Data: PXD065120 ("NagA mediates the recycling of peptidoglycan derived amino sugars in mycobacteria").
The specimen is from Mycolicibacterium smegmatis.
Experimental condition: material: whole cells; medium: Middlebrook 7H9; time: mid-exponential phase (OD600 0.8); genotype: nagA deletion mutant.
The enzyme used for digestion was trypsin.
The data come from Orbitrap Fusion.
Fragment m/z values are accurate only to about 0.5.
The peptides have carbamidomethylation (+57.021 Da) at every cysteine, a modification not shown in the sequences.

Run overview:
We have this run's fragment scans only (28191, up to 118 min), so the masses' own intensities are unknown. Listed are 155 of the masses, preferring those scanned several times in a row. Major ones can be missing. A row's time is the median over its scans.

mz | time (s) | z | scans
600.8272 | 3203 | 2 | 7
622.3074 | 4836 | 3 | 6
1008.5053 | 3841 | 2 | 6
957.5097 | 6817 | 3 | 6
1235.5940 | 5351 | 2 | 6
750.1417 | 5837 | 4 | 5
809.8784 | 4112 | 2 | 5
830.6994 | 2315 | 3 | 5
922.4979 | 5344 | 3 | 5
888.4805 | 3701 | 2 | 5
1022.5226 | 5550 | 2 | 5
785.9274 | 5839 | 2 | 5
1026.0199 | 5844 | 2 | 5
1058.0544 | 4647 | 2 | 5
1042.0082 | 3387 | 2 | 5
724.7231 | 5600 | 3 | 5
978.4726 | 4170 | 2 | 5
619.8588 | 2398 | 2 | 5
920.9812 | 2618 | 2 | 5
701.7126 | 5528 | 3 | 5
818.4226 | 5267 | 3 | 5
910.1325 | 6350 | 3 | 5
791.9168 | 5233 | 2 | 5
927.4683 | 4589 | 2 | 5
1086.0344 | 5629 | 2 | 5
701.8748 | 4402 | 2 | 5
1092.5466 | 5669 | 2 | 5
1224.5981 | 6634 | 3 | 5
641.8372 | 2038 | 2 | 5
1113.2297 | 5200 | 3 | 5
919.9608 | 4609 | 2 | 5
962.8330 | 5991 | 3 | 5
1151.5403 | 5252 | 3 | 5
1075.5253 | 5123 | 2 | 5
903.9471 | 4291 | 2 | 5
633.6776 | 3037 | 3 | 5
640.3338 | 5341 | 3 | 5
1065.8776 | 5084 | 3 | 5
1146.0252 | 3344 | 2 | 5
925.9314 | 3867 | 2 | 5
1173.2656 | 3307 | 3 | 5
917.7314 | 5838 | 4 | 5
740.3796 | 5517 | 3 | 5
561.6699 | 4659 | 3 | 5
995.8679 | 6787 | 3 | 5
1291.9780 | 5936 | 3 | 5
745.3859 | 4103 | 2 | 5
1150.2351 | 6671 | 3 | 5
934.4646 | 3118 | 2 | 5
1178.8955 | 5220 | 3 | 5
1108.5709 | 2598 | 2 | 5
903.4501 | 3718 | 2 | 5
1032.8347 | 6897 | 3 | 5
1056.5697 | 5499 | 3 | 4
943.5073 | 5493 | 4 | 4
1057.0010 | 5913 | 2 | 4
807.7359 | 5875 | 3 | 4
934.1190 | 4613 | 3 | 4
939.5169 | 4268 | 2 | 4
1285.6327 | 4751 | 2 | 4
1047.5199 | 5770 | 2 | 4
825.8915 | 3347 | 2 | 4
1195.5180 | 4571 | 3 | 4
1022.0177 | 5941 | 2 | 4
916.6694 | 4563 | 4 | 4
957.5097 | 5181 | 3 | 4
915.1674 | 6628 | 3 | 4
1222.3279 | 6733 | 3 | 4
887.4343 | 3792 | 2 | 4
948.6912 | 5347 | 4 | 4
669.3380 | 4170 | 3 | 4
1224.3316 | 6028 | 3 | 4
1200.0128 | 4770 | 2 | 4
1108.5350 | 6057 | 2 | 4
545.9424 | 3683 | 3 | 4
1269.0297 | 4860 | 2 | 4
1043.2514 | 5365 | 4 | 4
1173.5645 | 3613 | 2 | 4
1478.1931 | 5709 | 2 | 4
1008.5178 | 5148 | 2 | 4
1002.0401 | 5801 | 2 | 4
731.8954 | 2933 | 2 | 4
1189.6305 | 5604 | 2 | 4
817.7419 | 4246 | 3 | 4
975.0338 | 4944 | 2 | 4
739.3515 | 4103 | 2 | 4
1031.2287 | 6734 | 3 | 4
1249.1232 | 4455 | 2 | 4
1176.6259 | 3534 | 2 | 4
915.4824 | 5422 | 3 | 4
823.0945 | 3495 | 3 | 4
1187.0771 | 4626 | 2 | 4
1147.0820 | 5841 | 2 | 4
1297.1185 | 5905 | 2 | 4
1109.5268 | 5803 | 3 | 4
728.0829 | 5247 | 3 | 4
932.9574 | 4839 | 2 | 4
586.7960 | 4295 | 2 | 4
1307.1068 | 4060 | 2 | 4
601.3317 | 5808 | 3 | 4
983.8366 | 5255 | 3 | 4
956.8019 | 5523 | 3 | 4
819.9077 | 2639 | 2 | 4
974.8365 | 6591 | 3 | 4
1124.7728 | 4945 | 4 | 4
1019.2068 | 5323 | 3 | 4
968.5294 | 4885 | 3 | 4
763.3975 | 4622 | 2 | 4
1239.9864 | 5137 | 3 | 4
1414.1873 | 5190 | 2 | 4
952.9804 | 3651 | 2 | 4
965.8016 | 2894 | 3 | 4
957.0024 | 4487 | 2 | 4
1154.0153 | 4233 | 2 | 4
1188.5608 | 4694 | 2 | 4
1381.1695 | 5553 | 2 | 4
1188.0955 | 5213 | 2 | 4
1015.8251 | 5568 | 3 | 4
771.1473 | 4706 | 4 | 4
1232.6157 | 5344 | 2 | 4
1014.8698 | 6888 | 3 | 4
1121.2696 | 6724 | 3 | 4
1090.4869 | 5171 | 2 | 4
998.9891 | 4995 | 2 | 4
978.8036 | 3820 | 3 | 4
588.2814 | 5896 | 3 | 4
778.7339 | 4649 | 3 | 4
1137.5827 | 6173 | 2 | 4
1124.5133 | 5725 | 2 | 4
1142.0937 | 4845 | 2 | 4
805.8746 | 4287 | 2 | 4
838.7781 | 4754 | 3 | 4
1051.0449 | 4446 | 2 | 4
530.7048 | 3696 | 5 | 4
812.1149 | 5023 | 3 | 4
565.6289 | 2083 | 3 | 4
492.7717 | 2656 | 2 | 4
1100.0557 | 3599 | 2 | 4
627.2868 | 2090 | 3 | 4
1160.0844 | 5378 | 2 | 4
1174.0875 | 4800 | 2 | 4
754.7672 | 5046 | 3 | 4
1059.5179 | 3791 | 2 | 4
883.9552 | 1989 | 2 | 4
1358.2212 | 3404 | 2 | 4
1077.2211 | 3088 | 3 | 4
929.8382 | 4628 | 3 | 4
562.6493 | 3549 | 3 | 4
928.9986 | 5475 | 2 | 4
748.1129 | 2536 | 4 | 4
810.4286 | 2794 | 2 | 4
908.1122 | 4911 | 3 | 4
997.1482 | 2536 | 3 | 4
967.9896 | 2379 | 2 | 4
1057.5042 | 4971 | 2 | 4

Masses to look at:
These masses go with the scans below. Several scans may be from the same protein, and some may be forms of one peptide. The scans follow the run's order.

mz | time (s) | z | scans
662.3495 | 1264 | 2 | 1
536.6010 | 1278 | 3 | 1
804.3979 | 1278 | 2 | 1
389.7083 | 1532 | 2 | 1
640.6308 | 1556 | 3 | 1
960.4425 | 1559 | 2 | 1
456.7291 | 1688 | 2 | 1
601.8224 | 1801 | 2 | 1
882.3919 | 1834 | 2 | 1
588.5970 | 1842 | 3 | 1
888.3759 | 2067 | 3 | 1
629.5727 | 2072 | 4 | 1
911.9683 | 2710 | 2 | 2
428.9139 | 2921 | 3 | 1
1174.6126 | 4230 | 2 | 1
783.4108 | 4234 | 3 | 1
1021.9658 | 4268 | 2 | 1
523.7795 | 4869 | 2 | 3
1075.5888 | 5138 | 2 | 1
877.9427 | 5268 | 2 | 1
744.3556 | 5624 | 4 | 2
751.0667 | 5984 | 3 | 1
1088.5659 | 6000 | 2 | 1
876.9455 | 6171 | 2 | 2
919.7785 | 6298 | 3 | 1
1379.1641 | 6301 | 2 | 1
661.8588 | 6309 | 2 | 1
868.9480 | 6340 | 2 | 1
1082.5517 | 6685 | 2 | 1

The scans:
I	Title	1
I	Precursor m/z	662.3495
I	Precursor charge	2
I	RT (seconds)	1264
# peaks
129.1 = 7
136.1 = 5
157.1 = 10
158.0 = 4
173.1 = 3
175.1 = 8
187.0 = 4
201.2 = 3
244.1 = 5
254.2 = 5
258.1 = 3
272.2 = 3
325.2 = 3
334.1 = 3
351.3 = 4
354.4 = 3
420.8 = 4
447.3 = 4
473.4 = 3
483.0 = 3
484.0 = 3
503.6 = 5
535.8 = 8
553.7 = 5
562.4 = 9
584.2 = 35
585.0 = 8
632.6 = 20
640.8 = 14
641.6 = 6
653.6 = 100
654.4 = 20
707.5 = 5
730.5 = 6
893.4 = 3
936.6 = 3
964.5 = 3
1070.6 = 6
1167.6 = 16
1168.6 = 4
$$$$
Ranked matches:
* RPPHELYAQGR (99%)
Protein: FAD-dependent pyridine nucleotide-disulfide oxidoreductase (MSMEI_0652, I7FDY6)
Fragment matches: imm. Y at 136.1, y1-H2O at 157.1, y1 at 175.1, b2 at 254.2, b3-NH3 at 334.1, b3 at 351.3, y6^2+ at 354.4, b7^2+ at 447.3, y9^2+ at 535.8, y10^2+ at 584.2, precursor-H2O^2+ at 653.6, y6 at 707.5, b6 at 730.5, a8 at 936.6, b8 at 964.5, y9 at 1070.6, y10 at 1167.6, y10 isotope at 1168.6

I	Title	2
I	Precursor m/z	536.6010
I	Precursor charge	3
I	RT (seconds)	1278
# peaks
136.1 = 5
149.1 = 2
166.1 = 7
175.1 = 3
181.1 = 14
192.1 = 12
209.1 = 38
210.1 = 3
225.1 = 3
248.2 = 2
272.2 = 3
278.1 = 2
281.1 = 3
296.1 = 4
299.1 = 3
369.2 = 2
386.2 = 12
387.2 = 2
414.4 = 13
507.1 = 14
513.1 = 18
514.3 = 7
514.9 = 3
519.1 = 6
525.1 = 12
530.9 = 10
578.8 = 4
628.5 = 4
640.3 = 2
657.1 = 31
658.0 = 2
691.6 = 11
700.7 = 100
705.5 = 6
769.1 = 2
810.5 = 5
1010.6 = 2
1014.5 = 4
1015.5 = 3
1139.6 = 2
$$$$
Ranked matches:
* AHSGVEAEGLRDNPR (99%)
Protein: L-lactate 2-monooxygenase (MSMEI_3870, I7FNP4)
Fragment matches: y1 at 175.1, a2 at 181.1, b2-NH3 at 192.1, b2 at 209.1, y2 at 272.2, b3-H2O at 278.1, b3 at 296.1, y3 at 386.2, y3 isotope at 387.2, y7^2+ at 414.4, y14-H2O^3+ at 507.1, y14^3+ at 513.1, precursor-H2O^3+ at 530.9, y10^2+ at 578.8, y11^2+ at 628.5, y12^2+ at 657.1, y13-H2O^2+ at 691.6, y13^2+ at 700.7, y14^2+ at 769.1, y9-NH3 at 1010.6

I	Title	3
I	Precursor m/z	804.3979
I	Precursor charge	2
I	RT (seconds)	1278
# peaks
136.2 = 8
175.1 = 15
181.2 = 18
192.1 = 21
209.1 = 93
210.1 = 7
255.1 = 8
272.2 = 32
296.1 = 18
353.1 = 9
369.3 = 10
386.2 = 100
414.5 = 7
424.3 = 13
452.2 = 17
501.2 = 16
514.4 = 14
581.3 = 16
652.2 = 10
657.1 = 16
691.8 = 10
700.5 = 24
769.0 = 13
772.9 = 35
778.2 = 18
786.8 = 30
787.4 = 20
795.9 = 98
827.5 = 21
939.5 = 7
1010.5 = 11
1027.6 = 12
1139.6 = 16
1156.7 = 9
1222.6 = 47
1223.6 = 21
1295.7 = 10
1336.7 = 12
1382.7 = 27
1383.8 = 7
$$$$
Same neutral mass as scan 2, at another charge and at about the same time. Recurring here: scan 2's b3, y1, y2, y3, y7^2+, y12^2+, y13^2+ and y14^2+.
Ranked matches:
* AHSGVEAEGLRDNPR (99%)
Protein: L-lactate 2-monooxygenase (MSMEI_3870, I7FNP4)
Fragment matches: y1 at 175.1, a2 at 181.2, b2-NH3 at 192.1, b2 at 209.1, y2-NH3 at 255.1, y2 at 272.2, b3 at 296.1, b4 at 353.1, y3-NH3 at 369.3, y3 at 386.2, y7^2+ at 414.5, a5 at 424.3, b5 at 452.2, y4 at 501.2, y9^2+ at 514.4, b6 at 581.3, b7 at 652.2, y12^2+ at 657.1, y13^2+ at 700.5, y14^2+ at 769.0, precursor-H2O^2+ at 795.9, y7 at 827.5, y8-NH3 at 939.5, y9-NH3 at 1010.5, y9 at 1027.6, y10-NH3 at 1139.6, y10 at 1156.7, b12 at 1222.6, b12 isotope at 1223.6, y12-NH3 at 1295.7, b13 at 1336.7, y13-NH3 at 1382.7, y13-NH3 isotope at 1383.8

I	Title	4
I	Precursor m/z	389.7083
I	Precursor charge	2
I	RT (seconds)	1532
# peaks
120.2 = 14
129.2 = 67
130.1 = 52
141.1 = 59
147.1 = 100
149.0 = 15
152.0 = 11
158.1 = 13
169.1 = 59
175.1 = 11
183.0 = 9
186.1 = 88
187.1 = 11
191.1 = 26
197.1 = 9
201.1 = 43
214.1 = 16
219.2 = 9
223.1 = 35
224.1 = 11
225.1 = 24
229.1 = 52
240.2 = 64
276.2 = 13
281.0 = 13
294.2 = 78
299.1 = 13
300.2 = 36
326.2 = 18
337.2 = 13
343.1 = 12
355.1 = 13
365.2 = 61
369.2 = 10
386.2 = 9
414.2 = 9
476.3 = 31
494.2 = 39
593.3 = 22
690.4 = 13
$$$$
Ranked matches:
* ANVEAFK (99%)
Protein: L-lactate 2-monooxygenase (MSMEI_3870, I7FNP4)
Fragment matches: imm. F at 120.2, y1-H2O at 129.2, y1 at 147.1, a2 at 158.1, b2-NH3 at 169.1, b2 at 186.1, y2-H2O at 276.2, y2 at 294.2, y3 at 365.2, a4 at 386.2, b4 at 414.2, y4 at 494.2, y5 at 593.3, y6-NH3 at 690.4

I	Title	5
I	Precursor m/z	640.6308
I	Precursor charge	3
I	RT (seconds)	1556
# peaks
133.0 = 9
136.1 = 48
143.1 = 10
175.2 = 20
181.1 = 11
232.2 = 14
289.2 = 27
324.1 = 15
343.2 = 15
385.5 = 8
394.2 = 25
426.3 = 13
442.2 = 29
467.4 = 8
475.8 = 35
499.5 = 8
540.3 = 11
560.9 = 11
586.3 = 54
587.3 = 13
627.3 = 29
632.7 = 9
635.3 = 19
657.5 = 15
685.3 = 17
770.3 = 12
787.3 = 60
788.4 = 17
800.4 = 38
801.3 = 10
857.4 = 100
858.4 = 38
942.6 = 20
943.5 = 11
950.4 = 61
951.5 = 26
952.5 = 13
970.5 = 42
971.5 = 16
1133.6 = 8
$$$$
Ranked matches:
* RAVDSGVDGIYCSNHGGR (99%)
Protein: L-lactate 2-monooxygenase (MSMEI_3870, I7FNP4)
Fragment matches: imm. Y at 136.1, y1 at 175.2, y2 at 232.2, y3 at 289.2, b7^2+ at 343.2, y7^2+ at 394.2, y4 at 426.3, b4 at 442.2, y8^2+ at 475.8, y5 at 540.3, y10^2+ at 560.9, b6 at 586.3, b6 isotope at 587.3, y6 at 627.3, b7 at 685.3, y7-NH3 at 770.3, y7 at 787.3, y7 isotope at 788.4, b8 at 800.4, b8 isotope at 801.3, b9 at 857.4, b9 isotope at 858.4, y8 at 950.4, y8 isotope at 951.5, b10 at 970.5, b10 isotope at 971.5, b11 at 1133.6

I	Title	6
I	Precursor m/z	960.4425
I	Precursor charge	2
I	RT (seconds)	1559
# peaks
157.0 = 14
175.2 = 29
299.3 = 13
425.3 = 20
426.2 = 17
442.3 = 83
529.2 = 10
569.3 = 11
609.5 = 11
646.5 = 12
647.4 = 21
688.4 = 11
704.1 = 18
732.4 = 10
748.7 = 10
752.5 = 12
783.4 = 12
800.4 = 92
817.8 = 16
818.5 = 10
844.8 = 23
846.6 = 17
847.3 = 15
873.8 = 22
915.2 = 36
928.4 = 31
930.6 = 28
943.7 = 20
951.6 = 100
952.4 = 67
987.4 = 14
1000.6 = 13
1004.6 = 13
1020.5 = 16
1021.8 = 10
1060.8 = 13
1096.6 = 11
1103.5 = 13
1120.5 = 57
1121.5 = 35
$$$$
The same neutral mass as scan 5, in a different charge state and at about the same time. Recurring here: scan 5's b4, b8, y1 and y4.
Ranked matches:
* RAVDSGVDGIYCSNHGGR (90%)
Protein: L-lactate 2-monooxygenase (MSMEI_3870, I7FNP4)
Fragment matches: y1-H2O at 157.0, y1 at 175.2, a3 at 299.3, b4-NH3 at 425.3, y4 at 426.2, b4 at 442.3, b5 at 529.2, b6-NH3 at 569.3, y11-H2O^2+ or y6-H2O at 609.5, b12^2+ at 647.4, b8-NH3 at 783.4, b8 at 800.4, precursor-H2O^2+ at 951.6, y10-NH3 at 1103.5, y10 at 1120.5, y10 isotope at 1121.5

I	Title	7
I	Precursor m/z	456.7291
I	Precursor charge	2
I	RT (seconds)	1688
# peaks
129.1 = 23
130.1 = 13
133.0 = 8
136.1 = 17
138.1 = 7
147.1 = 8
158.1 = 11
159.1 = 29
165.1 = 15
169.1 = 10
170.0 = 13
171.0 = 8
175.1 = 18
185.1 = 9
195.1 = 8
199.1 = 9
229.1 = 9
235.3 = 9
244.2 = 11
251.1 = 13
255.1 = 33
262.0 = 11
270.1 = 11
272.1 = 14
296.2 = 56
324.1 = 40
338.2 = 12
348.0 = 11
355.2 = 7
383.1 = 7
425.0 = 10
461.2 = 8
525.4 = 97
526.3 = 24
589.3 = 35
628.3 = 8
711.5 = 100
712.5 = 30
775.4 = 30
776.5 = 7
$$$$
Ranked matches:
* HWGLM(ox)PR (98%)
Protein: L-lactate 2-monooxygenase (MSMEI_3870, I7FNP4)
Fragment matches: y1-NH3 at 158.1, imm. W at 159.1, y1 at 175.1, y2-NH3 at 255.1, y2 at 272.1, a2 at 296.2, b2 at 324.1, y5 at 589.3, y6 at 775.4, y6 isotope at 776.5

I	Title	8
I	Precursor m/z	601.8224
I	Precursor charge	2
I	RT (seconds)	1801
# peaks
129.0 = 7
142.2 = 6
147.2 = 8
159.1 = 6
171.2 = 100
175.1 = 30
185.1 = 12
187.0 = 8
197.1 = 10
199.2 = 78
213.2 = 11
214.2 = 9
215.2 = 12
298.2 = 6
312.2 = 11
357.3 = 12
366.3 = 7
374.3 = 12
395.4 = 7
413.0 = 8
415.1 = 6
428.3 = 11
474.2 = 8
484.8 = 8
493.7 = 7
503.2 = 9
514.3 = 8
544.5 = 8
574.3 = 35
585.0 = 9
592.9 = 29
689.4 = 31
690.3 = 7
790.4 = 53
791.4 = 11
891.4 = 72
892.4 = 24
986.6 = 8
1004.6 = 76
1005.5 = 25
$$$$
Ranked matches:
* VVLTTDAEQAR (99%)
Protein: Luciferase-like domain-containing protein (MSMEG_1514, A0QSK8)
Fragment matches: a2 at 171.2, y1 at 175.1, b2 at 199.2, b3 at 312.2, y3-NH3 at 357.3, y3 at 374.3, b4-H2O at 395.4, y4 at 503.2, b5 at 514.3, y5 at 574.3, precursor-H2O^2+ at 592.9, y6 at 689.4, y6 isotope at 690.3, y7 at 790.4, y7 isotope at 791.4, y8 at 891.4, y8 isotope at 892.4, y9-H2O at 986.6, y9 at 1004.6, y9 isotope at 1005.5

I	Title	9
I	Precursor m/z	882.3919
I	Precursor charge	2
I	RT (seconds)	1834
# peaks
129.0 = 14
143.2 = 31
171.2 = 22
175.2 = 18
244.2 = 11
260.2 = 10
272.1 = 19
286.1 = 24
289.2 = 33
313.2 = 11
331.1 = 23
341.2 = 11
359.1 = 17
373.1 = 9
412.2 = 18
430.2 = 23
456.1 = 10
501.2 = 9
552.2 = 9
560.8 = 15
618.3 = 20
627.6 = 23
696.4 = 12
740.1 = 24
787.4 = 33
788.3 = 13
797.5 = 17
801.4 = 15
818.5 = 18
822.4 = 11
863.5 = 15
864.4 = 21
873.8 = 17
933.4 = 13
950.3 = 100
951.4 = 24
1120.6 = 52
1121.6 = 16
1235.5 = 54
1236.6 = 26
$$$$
Against scan 6, this peptide measures about 156.10 Da lighter. Shared peaks include that scan's y1 and y10. Moved by the same mass: scan 6's b4 to 286.1 (b3 here), b5 to 373.1 (b4 here).
Ranked matches:
* AVDSGVDGIYCSNHGGR (99%)
Protein: L-lactate 2-monooxygenase (MSMEI_3870, I7FNP4)
Fragment matches: a2 at 143.2, b2 at 171.2, y1 at 175.2, y3-NH3 at 272.1, b3 at 286.1, y3 at 289.2, b4 at 373.1, b5-H2O at 412.2, b5 at 430.2, a6 at 501.2, y10^2+ at 560.8, y11^2+ at 618.3, y13^2+ at 696.4, y14^2+ at 740.1, y7 at 787.4, y7 isotope at 788.3, y15^2+ at 797.5, precursor-H2O^2+ at 873.8, y8-NH3 at 933.4, y8 at 950.3, y8 isotope at 951.4, y10 at 1120.6, y10 isotope at 1121.6, y11 at 1235.5, y11 isotope at 1236.6

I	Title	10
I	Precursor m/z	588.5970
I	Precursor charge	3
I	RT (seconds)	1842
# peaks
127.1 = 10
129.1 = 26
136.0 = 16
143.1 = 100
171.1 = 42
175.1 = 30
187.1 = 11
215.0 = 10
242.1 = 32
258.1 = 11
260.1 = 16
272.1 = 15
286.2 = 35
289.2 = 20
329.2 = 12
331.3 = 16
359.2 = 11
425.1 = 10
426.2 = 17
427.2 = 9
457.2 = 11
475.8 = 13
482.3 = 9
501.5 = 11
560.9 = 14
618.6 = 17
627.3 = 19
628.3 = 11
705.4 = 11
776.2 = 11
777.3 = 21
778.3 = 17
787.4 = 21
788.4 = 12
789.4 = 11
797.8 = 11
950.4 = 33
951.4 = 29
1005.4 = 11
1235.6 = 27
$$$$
Same neutral mass as scan 9, at another charge and at about the same time. Recurring here: that scan's y1, y3, y7, y8, y10^2+, y11, y11^2+ and y15^2+.
Ranked matches:
* AVDSGVDGIYCSNHGGR (99%)
Protein: L-lactate 2-monooxygenase (MSMEI_3870, I7FNP4)
Fragment matches: imm. Y at 136.0, a2 at 143.1, b2 at 171.1, y1 at 175.1, a3 at 258.1, y3-NH3 at 272.1, b3 at 286.2, y3 at 289.2, y4 at 426.2, y8^2+ at 475.8, y10^2+ at 560.9, y11^2+ at 618.6, y6 at 627.3, y7 at 787.4, y7 isotope at 788.4, y15^2+ at 797.8, y8 at 950.4, y11 at 1235.6

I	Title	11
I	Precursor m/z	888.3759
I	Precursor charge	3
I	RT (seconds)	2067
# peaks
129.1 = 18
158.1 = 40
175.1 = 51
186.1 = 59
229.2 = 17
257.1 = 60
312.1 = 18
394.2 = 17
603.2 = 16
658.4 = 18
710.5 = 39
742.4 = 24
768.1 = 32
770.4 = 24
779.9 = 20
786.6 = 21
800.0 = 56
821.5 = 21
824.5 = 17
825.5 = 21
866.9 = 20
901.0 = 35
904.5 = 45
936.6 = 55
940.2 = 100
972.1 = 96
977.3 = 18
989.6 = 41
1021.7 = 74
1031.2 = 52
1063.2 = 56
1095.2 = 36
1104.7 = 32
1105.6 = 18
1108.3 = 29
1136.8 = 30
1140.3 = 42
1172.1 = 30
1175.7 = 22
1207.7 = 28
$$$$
Ranked matches: unidentified

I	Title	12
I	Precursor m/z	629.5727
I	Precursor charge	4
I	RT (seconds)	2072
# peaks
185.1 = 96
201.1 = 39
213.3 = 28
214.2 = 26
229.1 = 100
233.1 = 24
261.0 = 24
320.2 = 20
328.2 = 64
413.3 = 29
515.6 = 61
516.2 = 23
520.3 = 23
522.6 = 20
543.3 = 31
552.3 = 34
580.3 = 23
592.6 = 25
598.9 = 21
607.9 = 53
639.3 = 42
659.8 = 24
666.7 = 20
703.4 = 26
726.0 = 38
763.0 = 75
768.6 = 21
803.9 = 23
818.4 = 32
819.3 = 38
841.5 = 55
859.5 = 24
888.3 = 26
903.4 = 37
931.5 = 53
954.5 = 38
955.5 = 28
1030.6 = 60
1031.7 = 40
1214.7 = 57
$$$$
Ranked matches:
* VLQLSAEHSAGAHPYLTTPEHTR (90%)
Protein: Luciferase-like domain-containing protein (MSMEG_1514, A0QSK8)
Fragment matches: a2 at 185.1, b2 at 213.3, y5^2+ at 320.2, y3 at 413.3, y16^3+ or b17^3+ at 592.6, y10^2+ at 607.9, y5 at 639.3, y20^3+ at 726.0, y21^3+ at 768.6, y15^2+ at 819.3, y7 at 841.5, y16^2+ at 888.3, y8 at 954.5, y8 isotope at 955.5, y10 at 1214.7

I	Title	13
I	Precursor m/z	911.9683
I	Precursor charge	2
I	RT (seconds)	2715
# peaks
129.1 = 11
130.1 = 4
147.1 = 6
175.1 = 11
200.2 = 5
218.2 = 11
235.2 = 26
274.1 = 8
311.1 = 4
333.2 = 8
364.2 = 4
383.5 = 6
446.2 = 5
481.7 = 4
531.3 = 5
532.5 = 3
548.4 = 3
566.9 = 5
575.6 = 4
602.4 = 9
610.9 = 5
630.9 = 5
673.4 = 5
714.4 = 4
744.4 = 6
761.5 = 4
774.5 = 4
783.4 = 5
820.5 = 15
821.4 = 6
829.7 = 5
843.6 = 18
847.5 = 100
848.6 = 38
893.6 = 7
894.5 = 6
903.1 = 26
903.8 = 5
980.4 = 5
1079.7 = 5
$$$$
Ranked matches:
* HPGGTTSQVDVAAGVLDAK (99%)
Protein: ESX-1 secretion-associated protein EspG1 (espG1, A0QNI7)
Fragment matches: y1-H2O at 129.1, y1 at 147.1, y2-H2O at 200.2, y2 at 218.2, b2 at 235.2, b3-H2O at 274.1, y3 at 333.2, y4 at 446.2, y6 at 602.4, y7 at 673.4, y8 at 744.4, y18^2+ or y9 at 843.6, b9-H2O at 847.5, b9-H2O isotope at 848.6, precursor-H2O^2+ at 903.1, b10 at 980.4

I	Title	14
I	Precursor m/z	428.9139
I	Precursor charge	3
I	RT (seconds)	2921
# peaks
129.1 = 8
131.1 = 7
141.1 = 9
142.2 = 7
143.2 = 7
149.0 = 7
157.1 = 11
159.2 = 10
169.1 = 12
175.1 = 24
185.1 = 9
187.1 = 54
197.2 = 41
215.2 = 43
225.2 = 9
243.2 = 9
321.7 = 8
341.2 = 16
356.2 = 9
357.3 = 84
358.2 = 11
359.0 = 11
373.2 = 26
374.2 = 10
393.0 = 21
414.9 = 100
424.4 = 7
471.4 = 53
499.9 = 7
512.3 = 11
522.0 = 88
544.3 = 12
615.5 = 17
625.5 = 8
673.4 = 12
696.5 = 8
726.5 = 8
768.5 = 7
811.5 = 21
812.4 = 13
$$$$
Ranked matches:
* ELTIDALRPTR (99%)
Protein: L-lactate 2-monooxygenase (MSMEI_3870, I7FNP4)
Fragment matches: y1-H2O at 157.1, y1 at 175.1, y3^2+ at 187.1, a2 at 215.2, b2-H2O at 225.2, b2 at 243.2, y5^2+ at 321.7, y3-NH3 at 356.2, y6^2+ at 357.3, y3 at 373.2, y7^2+ at 414.9, y8^2+ at 471.4, y4-NH3 at 512.3, y9^2+ at 522.0, y5-NH3 or b6-H2O at 625.5, y6-NH3 at 696.5, y7-NH3 at 811.5, y7-NH3 isotope at 812.4

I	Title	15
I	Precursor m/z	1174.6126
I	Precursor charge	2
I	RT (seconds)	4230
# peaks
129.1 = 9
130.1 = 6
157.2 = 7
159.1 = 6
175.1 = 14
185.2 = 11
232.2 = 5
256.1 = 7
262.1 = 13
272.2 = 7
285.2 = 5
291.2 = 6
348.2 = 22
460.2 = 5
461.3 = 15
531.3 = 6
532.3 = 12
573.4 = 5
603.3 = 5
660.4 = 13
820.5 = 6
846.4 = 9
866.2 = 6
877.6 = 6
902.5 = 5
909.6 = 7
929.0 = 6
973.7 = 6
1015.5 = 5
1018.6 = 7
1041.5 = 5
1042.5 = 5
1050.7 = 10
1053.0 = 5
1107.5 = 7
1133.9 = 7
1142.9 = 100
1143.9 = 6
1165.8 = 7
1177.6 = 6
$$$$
Ranked matches:
* ALAM(ox)GASAVGIGRPYAWGAALGGSK (99%)
Protein: L-lactate 2-monooxygenase (MSMEI_3870, I7FNP4)
Fragment matches: y1-H2O at 129.1, a2 at 157.2, imm. W at 159.1, b2 at 185.2, b3 at 256.1, y3 at 291.2, y4 at 348.2, b5 at 460.2, y5 at 461.3, b6 at 531.3, y6 at 532.3, y7 at 603.3, y8 at 660.4, y9 at 846.4, y18^2+ at 866.2, y19^2+ at 909.6, y21^2+ at 973.7, b12 at 1015.5, precursor-H2O^2+ at 1165.8, y12 at 1177.6

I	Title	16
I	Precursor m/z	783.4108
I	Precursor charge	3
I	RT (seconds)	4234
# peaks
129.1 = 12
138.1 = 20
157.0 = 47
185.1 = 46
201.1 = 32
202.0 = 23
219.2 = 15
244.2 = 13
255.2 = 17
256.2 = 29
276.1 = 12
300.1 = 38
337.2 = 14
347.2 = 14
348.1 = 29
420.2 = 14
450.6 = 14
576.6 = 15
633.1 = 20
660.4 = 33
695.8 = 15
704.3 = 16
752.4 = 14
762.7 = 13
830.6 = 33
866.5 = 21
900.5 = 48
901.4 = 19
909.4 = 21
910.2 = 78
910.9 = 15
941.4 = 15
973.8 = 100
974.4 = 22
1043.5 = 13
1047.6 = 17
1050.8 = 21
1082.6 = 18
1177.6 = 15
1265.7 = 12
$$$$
Same neutral mass as scan 15, at another charge and at about the same time. Shared peaks include scan 15's b2, b3, y4, y8, y12 and y21^2+.
Ranked matches:
* ALAM(ox)GASAVGIGRPYAWGAALGGSK (90%)
Protein: L-lactate 2-monooxygenase (MSMEI_3870, I7FNP4)
Fragment matches: y1-H2O at 129.1, a2 at 157.0, b2 at 185.1, b3 at 256.2, y4 at 348.1, y8 at 660.4, y14^2+ at 695.8, y17^2+ at 830.6, y19^2+ or b19^2+ at 909.4, y21^2+ at 973.8, y23^2+ at 1082.6, y12 at 1177.6

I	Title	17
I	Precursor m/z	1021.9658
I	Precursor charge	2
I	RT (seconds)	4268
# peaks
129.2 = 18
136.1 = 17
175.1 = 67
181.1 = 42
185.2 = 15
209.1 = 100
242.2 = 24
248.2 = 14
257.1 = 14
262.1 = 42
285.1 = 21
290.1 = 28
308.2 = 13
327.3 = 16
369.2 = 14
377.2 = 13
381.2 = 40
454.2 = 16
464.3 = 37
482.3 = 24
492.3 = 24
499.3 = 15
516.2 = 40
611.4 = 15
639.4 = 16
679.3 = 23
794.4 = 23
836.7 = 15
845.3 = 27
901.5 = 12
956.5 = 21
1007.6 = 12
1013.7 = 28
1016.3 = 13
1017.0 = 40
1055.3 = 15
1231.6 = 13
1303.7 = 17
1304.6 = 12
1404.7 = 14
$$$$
Ranked matches:
* HAGDTPAYFQLYYPEDR (90%)
Protein: L-lactate 2-monooxygenase (MSMEI_3870, I7FNP4)
Fragment matches: imm. Y at 136.1, y1 at 175.1, a2 at 181.1, b2 at 209.1, b3-H2O at 248.2, y2 at 290.1, b4 at 381.2, a5 at 454.2, b5-H2O at 464.3, b5 at 482.3, y4-NH3 at 499.3, y4 at 516.2, y5 at 679.3

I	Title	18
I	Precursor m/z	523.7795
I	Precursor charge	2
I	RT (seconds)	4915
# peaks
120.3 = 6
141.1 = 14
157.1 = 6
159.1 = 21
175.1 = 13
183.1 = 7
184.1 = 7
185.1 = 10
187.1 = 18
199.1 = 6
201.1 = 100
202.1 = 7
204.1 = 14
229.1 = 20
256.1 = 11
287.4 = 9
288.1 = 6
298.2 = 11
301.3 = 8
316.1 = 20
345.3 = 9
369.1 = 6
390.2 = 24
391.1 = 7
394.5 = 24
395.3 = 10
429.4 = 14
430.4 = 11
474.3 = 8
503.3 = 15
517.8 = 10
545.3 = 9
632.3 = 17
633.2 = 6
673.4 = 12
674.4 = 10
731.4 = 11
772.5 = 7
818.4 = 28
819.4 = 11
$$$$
Ranked matches:
* DLSVELWGK (99%)
Protein: L-lactate 2-monooxygenase (MSMEI_3870, I7FNP4)
Fragment matches: imm. W at 159.1, y2-NH3 at 187.1, a2 at 201.1, y2 at 204.1, b2 at 229.1, a3 at 288.1, b3 at 316.1, y3 at 390.2, y3 isotope at 391.1, y4 at 503.3, y5 at 632.3, y5 isotope at 633.2, y6 at 731.4, y7 at 818.4, y7 isotope at 819.4

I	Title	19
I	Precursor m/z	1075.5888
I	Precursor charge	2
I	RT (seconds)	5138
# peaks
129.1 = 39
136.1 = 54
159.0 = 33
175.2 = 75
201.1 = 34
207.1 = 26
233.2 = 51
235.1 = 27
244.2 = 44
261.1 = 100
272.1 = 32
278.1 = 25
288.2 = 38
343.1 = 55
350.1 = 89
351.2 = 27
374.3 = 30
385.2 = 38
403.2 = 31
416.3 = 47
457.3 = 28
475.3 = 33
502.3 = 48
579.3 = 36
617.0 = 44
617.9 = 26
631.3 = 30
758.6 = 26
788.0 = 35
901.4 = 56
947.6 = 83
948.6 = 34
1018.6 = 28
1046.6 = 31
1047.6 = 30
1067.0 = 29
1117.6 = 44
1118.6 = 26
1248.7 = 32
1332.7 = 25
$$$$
Ranked matches:
* TGVPYITSTLAVSSLEDIRK (90%)
Protein: L-lactate 2-monooxygenase (MSMEI_3870, I7FNP4)
Fragment matches: y1-H2O at 129.1, imm. Y at 136.1, b2 at 159.0, y3 at 416.3, b6 at 631.3, y8 at 947.6, y8 isotope at 948.6, y9 at 1046.6, precursor-H2O^2+ at 1067.0, y10 at 1117.6, y10 isotope at 1118.6

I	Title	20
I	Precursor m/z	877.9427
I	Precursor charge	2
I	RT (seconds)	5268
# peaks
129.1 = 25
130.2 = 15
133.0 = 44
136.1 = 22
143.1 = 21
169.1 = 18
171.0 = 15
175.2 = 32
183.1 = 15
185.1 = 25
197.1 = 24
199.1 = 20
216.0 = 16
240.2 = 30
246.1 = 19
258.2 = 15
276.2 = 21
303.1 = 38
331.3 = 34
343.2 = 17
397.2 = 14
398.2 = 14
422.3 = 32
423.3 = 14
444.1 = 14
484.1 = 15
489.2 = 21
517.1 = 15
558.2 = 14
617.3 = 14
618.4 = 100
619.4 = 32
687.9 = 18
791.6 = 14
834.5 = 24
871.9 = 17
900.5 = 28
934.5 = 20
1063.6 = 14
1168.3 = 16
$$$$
Ranked matches:
* GLCLTNYVTDPVFQK (90%)
Protein: L-lactate 2-monooxygenase (MSMEI_3870, I7FNP4)
Fragment matches: y1-H2O at 129.1, imm. Y at 136.1, a2 at 143.1, b2 at 171.0, y2-NH3 at 258.2, a3 at 303.1, b3 at 331.3, y3 at 422.3, b4 at 444.1, y5 at 618.4, y5 isotope at 619.4, y7 at 834.5

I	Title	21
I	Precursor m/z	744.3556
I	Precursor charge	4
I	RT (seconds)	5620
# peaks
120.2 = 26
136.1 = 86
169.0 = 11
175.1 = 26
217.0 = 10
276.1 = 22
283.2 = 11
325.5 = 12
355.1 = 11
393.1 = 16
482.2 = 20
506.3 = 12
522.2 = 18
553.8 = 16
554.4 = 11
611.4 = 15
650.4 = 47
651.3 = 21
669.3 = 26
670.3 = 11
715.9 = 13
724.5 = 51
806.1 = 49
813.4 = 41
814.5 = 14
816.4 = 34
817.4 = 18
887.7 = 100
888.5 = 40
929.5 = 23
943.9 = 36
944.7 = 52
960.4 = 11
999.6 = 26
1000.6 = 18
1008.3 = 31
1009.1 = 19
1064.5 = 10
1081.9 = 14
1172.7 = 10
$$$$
Ranked matches:
* HAGDTPAYFQLYYPEDRDLAESFIR (99%)
Protein: L-lactate 2-monooxygenase (MSMEI_3870, I7FNP4)
Fragment matches: imm. F at 120.2, imm. Y at 136.1, y1 at 175.1, b7^2+ at 325.5, b5 at 482.2, y4 at 522.2, y9^2+ at 553.8, y10^2+ at 611.4, b7 at 650.4, y12^2+ at 724.5, y13^2+ at 806.1, b8 at 813.4, b8 isotope at 814.5, y14^2+ at 887.7, y15^2+ at 943.9, b9 at 960.4, y16^2+ at 1008.3, y17^2+ at 1081.9

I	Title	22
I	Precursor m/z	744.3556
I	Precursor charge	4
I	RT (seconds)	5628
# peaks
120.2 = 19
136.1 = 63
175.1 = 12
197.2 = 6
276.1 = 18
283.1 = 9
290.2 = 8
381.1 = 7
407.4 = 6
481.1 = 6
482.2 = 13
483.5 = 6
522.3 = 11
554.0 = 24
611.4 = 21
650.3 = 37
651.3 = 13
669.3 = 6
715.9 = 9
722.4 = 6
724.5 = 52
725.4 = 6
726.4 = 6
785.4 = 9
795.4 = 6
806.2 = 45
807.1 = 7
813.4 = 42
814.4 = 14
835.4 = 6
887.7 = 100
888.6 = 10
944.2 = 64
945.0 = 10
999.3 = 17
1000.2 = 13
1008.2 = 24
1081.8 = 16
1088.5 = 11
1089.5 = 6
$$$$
The same precursor as scan 21 and at about the same time. Shared peaks include scan 21's y9^2+, y10^2+, y12^2+, y13^2+, y14^2+, y15^2+, y16^2+ and y17^2+.
Ranked matches:
* HAGDTPAYFQLYYPEDRDLAESFIR (99%)
Protein: L-lactate 2-monooxygenase (MSMEI_3870, I7FNP4)
Fragment matches: imm. F at 120.2, imm. Y at 136.1, y1 at 175.1, b6^2+ at 290.2, b4 at 381.1, b8^2+ at 407.4, b5 at 482.2, y12^3+ at 483.5, y4 at 522.3, y9^2+ at 554.0, y10^2+ at 611.4, b7 at 650.3, y6 at 722.4, y12^2+ at 724.5, a8 at 785.4, b8-H2O at 795.4, y13^2+ at 806.2, b8 at 813.4, b8 isotope at 814.4, y7 at 835.4, y14^2+ at 887.7, y15^2+ at 944.2, y16^2+ at 1008.2, y17^2+ at 1081.8, b10 at 1088.5

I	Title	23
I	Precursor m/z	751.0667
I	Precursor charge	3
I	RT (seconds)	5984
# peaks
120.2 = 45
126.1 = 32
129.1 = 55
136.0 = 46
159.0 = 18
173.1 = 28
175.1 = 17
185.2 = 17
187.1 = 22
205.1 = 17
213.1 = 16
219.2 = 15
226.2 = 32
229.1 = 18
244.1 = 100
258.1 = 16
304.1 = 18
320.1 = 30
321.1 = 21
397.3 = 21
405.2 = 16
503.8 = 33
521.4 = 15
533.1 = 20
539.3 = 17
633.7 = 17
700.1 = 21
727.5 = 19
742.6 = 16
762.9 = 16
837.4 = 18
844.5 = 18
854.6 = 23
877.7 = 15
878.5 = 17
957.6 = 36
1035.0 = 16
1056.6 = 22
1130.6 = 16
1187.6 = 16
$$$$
Ranked matches:
* KPLDALTDYLDKLDSYGVPK (90%)
Protein: Luciferase-like domain-containing protein (MSMEG_1514, A0QSK8)
Fragment matches: y1-H2O at 129.1, imm. Y at 136.0, b2 at 226.2, y2 at 244.1, b6^2+ at 320.1, y9^2+ at 503.8, b8-NH3 at 837.4, b8 at 854.6, y8 at 878.5, b10 at 1130.6

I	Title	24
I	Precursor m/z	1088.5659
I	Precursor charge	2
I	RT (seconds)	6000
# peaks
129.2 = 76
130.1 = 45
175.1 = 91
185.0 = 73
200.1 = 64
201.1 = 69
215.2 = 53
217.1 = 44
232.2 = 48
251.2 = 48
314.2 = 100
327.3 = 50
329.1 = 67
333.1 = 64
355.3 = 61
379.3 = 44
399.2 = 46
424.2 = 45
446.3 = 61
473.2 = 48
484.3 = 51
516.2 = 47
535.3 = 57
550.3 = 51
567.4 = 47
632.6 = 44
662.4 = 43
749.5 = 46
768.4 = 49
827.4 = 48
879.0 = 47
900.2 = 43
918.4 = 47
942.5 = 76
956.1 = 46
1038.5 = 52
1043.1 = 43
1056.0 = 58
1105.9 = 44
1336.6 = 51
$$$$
Ranked matches:
* IAELLGQDGQLTAIAFSDGTR (90%)
Protein: FAD-dependent pyridine nucleotide-disulfide oxidoreductase (MSMEI_0652, I7FDY6)
Fragment matches: y1 at 175.1, b2 at 185.0, b3 at 314.2, y3 at 333.1, a4 at 399.2, y5 at 535.3, y10 at 1038.5, y13 at 1336.6

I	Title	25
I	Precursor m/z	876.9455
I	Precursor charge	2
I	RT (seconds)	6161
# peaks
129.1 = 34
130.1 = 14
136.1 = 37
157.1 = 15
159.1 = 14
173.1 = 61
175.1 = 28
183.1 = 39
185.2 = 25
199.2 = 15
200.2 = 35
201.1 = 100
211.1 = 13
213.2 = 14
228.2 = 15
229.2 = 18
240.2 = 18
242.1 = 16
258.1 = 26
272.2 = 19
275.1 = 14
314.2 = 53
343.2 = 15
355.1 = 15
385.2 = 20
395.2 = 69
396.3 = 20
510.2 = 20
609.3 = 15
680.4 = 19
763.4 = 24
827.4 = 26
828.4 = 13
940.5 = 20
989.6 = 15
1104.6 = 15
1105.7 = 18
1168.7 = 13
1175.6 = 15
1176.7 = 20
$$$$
Ranked matches:
* SLLAEADLIM(ox)AVDGYR (99%)
Protein: L-lactate 2-monooxygenase (MSMEI_3870, I7FNP4)
Fragment matches: imm. Y at 136.1, y1-H2O at 157.1, a2 at 173.1, y1 at 175.1, b2-H2O at 183.1, b2 at 201.1, b3 at 314.2, b4 at 385.2, y3 at 395.2, y3 isotope at 396.3, y4 at 510.2, y5 at 609.3, y6 at 680.4, y7 at 827.4, y7 isotope at 828.4, y8 at 940.5, y10 at 1168.7

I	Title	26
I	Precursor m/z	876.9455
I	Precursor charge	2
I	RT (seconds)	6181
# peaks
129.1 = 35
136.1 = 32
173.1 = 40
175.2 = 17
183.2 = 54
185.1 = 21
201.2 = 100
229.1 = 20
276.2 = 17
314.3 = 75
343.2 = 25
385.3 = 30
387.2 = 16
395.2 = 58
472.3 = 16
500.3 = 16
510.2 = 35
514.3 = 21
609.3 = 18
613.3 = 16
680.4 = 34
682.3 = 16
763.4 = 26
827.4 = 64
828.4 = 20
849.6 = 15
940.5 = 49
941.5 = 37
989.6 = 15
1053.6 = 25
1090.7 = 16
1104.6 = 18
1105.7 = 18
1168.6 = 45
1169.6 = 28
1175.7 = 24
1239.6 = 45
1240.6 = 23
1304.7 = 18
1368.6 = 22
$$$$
Same precursor as scan 25 and at about the same time. Shared peaks include scan 25's y1, y3, y4, y5, y6, y7, y8 and y10.
Ranked matches:
* SLLAEADLIM(ox)AVDGYR (99%)
Protein: L-lactate 2-monooxygenase (MSMEI_3870, I7FNP4)
Fragment matches: imm. Y at 136.1, a2 at 173.1, y1 at 175.2, b2-H2O at 183.2, b2 at 201.2, b3 at 314.3, b4 at 385.3, y3 at 395.2, y4 at 510.2, b5 at 514.3, y5 at 609.3, y6 at 680.4, b7-H2O at 682.3, y7 at 827.4, y7 isotope at 828.4, y8 at 940.5, y8 isotope at 941.5, y9 at 1053.6, y10 at 1168.6, y10 isotope at 1169.6, y11 at 1239.6, y11 isotope at 1240.6, y12 at 1368.6

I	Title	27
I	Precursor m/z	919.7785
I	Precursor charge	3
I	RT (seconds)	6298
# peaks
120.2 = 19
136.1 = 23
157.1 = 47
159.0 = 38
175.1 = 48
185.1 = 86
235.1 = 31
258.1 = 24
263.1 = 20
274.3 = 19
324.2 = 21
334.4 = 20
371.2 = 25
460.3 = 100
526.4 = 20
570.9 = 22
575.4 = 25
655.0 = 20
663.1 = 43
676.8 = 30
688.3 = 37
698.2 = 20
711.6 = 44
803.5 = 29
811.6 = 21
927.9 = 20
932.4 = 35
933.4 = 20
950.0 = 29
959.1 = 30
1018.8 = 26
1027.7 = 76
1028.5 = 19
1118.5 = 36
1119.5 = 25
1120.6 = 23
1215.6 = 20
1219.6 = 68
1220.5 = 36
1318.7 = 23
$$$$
Ranked matches:
* LAADFWHGLFGHSVTWEDIDWVR (99%)
Protein: L-lactate 2-monooxygenase (MSMEI_3870, I7FNP4)
Fragment matches: imm. F at 120.2, a2 or y1-H2O at 157.1, imm. W at 159.0, y1 at 175.1, b2 at 185.1, y2 at 274.3, b4 at 371.2, y3 at 460.3, y4 at 575.4, b12^2+ at 676.8, y5 at 688.3, b13-H2O^2+ at 711.6, y6 at 803.5, b15-H2O^2+ at 811.6, y7 at 932.4, y7 isotope at 933.4, y16-H2O^2+ at 950.0, y16^2+ at 959.1, y17^2+ at 1027.7, y8 at 1118.5, y8 isotope at 1119.5, b11 at 1215.6, y9 at 1219.6, y9 isotope at 1220.5, y10 at 1318.7

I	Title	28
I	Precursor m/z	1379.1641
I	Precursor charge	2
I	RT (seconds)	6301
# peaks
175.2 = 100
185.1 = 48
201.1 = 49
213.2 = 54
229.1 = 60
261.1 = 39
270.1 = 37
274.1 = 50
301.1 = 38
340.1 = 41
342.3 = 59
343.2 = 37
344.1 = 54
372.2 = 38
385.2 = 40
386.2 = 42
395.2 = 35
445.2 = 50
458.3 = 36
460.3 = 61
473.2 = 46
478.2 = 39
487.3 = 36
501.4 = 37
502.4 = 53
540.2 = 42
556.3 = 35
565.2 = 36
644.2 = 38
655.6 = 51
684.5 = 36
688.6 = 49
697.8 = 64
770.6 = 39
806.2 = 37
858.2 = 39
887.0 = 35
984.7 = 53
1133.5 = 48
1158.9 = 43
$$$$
Same neutral mass as scan 27, in a different charge state and at about the same time. Recurring here: scan 27's b2, y1, y2, y3 and y5.
Ranked matches:
* LAADFWHGLFGHSVTWEDIDWVR (90%)
Protein: L-lactate 2-monooxygenase (MSMEI_3870, I7FNP4)
Fragment matches: y1 at 175.2, b2 at 185.1, y2 at 274.1, y3 at 460.3, y5 at 688.6

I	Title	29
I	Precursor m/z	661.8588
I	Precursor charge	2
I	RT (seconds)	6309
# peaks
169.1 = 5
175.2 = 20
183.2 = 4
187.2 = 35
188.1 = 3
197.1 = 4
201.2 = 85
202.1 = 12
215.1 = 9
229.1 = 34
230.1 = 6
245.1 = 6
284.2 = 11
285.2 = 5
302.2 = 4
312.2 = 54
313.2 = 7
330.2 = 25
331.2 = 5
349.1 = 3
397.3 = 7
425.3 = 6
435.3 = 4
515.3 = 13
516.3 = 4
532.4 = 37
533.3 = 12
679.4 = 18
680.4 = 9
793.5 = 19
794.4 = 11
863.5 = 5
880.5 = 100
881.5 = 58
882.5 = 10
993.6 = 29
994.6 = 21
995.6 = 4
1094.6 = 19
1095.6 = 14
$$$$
Ranked matches:
* DLTISNFPFLR (99%)
Protein: L-lactate 2-monooxygenase (MSMEI_3870, I7FNP4)
Fragment matches: y1 at 175.2, a2 at 201.2, b2 at 229.1, a3 at 302.2, b3-H2O at 312.2, b3 at 330.2, y6^2+ at 397.3, b4-H2O at 425.3, y3 at 435.3, y4-NH3 at 515.3, y4-NH3 isotope at 516.3, y4 at 532.4, y4 isotope at 533.3, y5 at 679.4, y5 isotope at 680.4, y6 at 793.5, y6 isotope at 794.4, y7-NH3 at 863.5, y7 at 880.5, y7 isotope at 881.5, y8 at 993.6, y8 isotope at 994.6, y9 at 1094.6, y9 isotope at 1095.6

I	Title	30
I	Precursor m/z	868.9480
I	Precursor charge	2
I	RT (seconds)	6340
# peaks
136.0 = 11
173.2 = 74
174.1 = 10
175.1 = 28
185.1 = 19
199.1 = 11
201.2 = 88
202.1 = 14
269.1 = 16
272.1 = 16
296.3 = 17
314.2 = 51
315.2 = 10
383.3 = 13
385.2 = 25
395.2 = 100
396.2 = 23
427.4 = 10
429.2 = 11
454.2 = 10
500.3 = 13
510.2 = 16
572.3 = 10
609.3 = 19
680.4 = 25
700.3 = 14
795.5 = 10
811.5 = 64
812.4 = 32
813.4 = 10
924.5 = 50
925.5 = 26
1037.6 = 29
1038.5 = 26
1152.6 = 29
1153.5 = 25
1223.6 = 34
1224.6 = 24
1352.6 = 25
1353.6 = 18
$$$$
Relative to scan 25, this peptide measures about 16.00 Da lighter. Shared peaks include that scan's b2, b3, b4, y1, y3, y4, y5 and y6. Moved by the same mass: that scan's y7 to 811.5, y8 to 924.5, y10 to 1152.6.
Ranked matches:
* SLLAEADLIMAVDGYR (99%)
Protein: L-lactate 2-monooxygenase (MSMEI_3870, I7FNP4)
Fragment matches: imm. Y at 136.0, a2 at 173.2, y1 at 175.1, b2 at 201.2, b3-H2O at 296.3, b3 at 314.2, b4 at 385.2, y3 at 395.2, y3 isotope at 396.2, y4 at 510.2, y5 at 609.3, y6 at 680.4, b7 at 700.3, b8-H2O at 795.5, y7 at 811.5, y7 isotope at 812.4, y8 at 924.5, y8 isotope at 925.5, y9 at 1037.6, y10 at 1152.6, y10 isotope at 1153.5, y11 at 1223.6, y11 isotope at 1224.6, y12 at 1352.6, y12 isotope at 1353.6

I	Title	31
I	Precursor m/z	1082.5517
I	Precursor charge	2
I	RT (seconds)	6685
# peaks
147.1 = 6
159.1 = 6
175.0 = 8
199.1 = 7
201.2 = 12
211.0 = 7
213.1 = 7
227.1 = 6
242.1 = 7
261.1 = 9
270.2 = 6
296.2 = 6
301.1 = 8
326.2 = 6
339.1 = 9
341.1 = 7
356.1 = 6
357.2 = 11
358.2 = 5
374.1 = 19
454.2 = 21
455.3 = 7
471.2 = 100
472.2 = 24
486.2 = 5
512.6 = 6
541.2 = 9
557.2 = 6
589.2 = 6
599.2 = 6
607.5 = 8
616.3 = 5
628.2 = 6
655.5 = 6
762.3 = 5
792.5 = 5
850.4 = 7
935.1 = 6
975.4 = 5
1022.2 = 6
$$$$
Ranked matches:
* IIVQSLFADEFGLPYPPGSN (90%)
Protein: FAD-dependent pyridine nucleotide-disulfide oxidoreductase (MSMEI_0652, I7FDY6)
Fragment matches: a2 at 199.1, b2 at 227.1, b3 at 326.2, y4-H2O at 356.1, y4-NH3 at 357.2, y4 at 374.1, b4 at 454.2, b4 isotope at 455.3, y5 at 471.2, y5 isotope at 472.2, b5 at 541.2, y6-H2O at 616.3

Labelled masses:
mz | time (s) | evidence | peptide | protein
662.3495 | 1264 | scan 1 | RPPHELYAQGR | FAD-dependent pyridine nucleotide-disulfide oxidoreductase (I7FDY6)
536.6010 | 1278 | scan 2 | AHSGVEAEGLRDNPR | L-lactate 2-monooxygenase (I7FNP4)
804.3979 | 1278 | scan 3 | AHSGVEAEGLRDNPR | L-lactate 2-monooxygenase (I7FNP4)
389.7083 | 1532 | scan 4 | ANVEAFK | L-lactate 2-monooxygenase (I7FNP4)
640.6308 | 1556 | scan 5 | RAVDSGVDGIYCSNHGGR | L-lactate 2-monooxygenase (I7FNP4)
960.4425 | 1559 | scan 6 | RAVDSGVDGIYCSNHGGR | L-lactate 2-monooxygenase (I7FNP4)
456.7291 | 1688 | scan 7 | HWGLM(ox)PR | L-lactate 2-monooxygenase (I7FNP4)
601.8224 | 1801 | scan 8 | VVLTTDAEQAR | Luciferase-like domain-containing protein (A0QSK8)
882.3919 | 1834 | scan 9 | AVDSGVDGIYCSNHGGR | L-lactate 2-monooxygenase (I7FNP4)
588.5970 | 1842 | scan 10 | AVDSGVDGIYCSNHGGR | L-lactate 2-monooxygenase (I7FNP4)
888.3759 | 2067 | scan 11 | unknown | -
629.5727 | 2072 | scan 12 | VLQLSAEHSAGAHPYLTTPEHTR | Luciferase-like domain-containing protein (A0QSK8)
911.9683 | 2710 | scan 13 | HPGGTTSQVDVAAGVLDAK | espG1
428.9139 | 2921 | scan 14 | ELTIDALRPTR | L-lactate 2-monooxygenase (I7FNP4)
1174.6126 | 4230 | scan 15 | ALAM(ox)GASAVGIGRPYAWGAALGGSK | L-lactate 2-monooxygenase (I7FNP4)
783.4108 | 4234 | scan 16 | ALAM(ox)GASAVGIGRPYAWGAALGGSK | L-lactate 2-monooxygenase (I7FNP4)
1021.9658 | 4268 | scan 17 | HAGDTPAYFQLYYPEDR | L-lactate 2-monooxygenase (I7FNP4)
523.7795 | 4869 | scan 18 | DLSVELWGK | L-lactate 2-monooxygenase (I7FNP4)
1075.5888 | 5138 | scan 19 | TGVPYITSTLAVSSLEDIRK | L-lactate 2-monooxygenase (I7FNP4)
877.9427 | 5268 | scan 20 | GLCLTNYVTDPVFQK | L-lactate 2-monooxygenase (I7FNP4)
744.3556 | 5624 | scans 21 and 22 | HAGDTPAYFQLYYPEDRDLAESFIR | L-lactate 2-monooxygenase (I7FNP4)
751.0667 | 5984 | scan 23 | KPLDALTDYLDKLDSYGVPK | Luciferase-like domain-containing protein (A0QSK8)
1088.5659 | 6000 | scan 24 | IAELLGQDGQLTAIAFSDGTR | FAD-dependent pyridine nucleotide-disulfide oxidoreductase (I7FDY6)
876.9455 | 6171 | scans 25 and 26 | SLLAEADLIM(ox)AVDGYR | L-lactate 2-monooxygenase (I7FNP4)
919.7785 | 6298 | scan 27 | LAADFWHGLFGHSVTWEDIDWVR | L-lactate 2-monooxygenase (I7FNP4)
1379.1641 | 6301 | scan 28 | LAADFWHGLFGHSVTWEDIDWVR | L-lactate 2-monooxygenase (I7FNP4)
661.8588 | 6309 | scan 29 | DLTISNFPFLR | L-lactate 2-monooxygenase (I7FNP4)
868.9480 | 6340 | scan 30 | SLLAEADLIMAVDGYR | L-lactate 2-monooxygenase (I7FNP4)
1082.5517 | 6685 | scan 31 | IIVQSLFADEFGLPYPPGSN | FAD-dependent pyridine nucleotide-disulfide oxidoreductase (I7FDY6)

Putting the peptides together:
- Scans 1, 24 and 31: 3 peptides of FAD-dependent pyridine nucleotide-disulfide oxidoreductase (MSMEI_0652, I7FDY6). These scans cover residues 55-65, 199-219 and 294-313 of its 313 residues.
- Scans 2, 3, 4, 5, 6, 7, 9, 10, 14, 15, 16, 17, 18, 19, 20, 21, 22, 25, 26, 27, 28, 29 and 30: 15 peptides of L-lactate 2-monooxygenase (MSMEI_3870, I7FNP4). These scans cover residues 58-71, 80-88, 122-166, 191-216, 220-257, 277-294, 333-357, 365-380 and 384-394 of its 394 residues.
- Scans 8, 12 and 23: 3 peptides of Luciferase-like domain-containing protein (MSMEG_1514, A0QSK8). These scans cover residues 126-145, 157-179 and 197-207 of its 298 residues.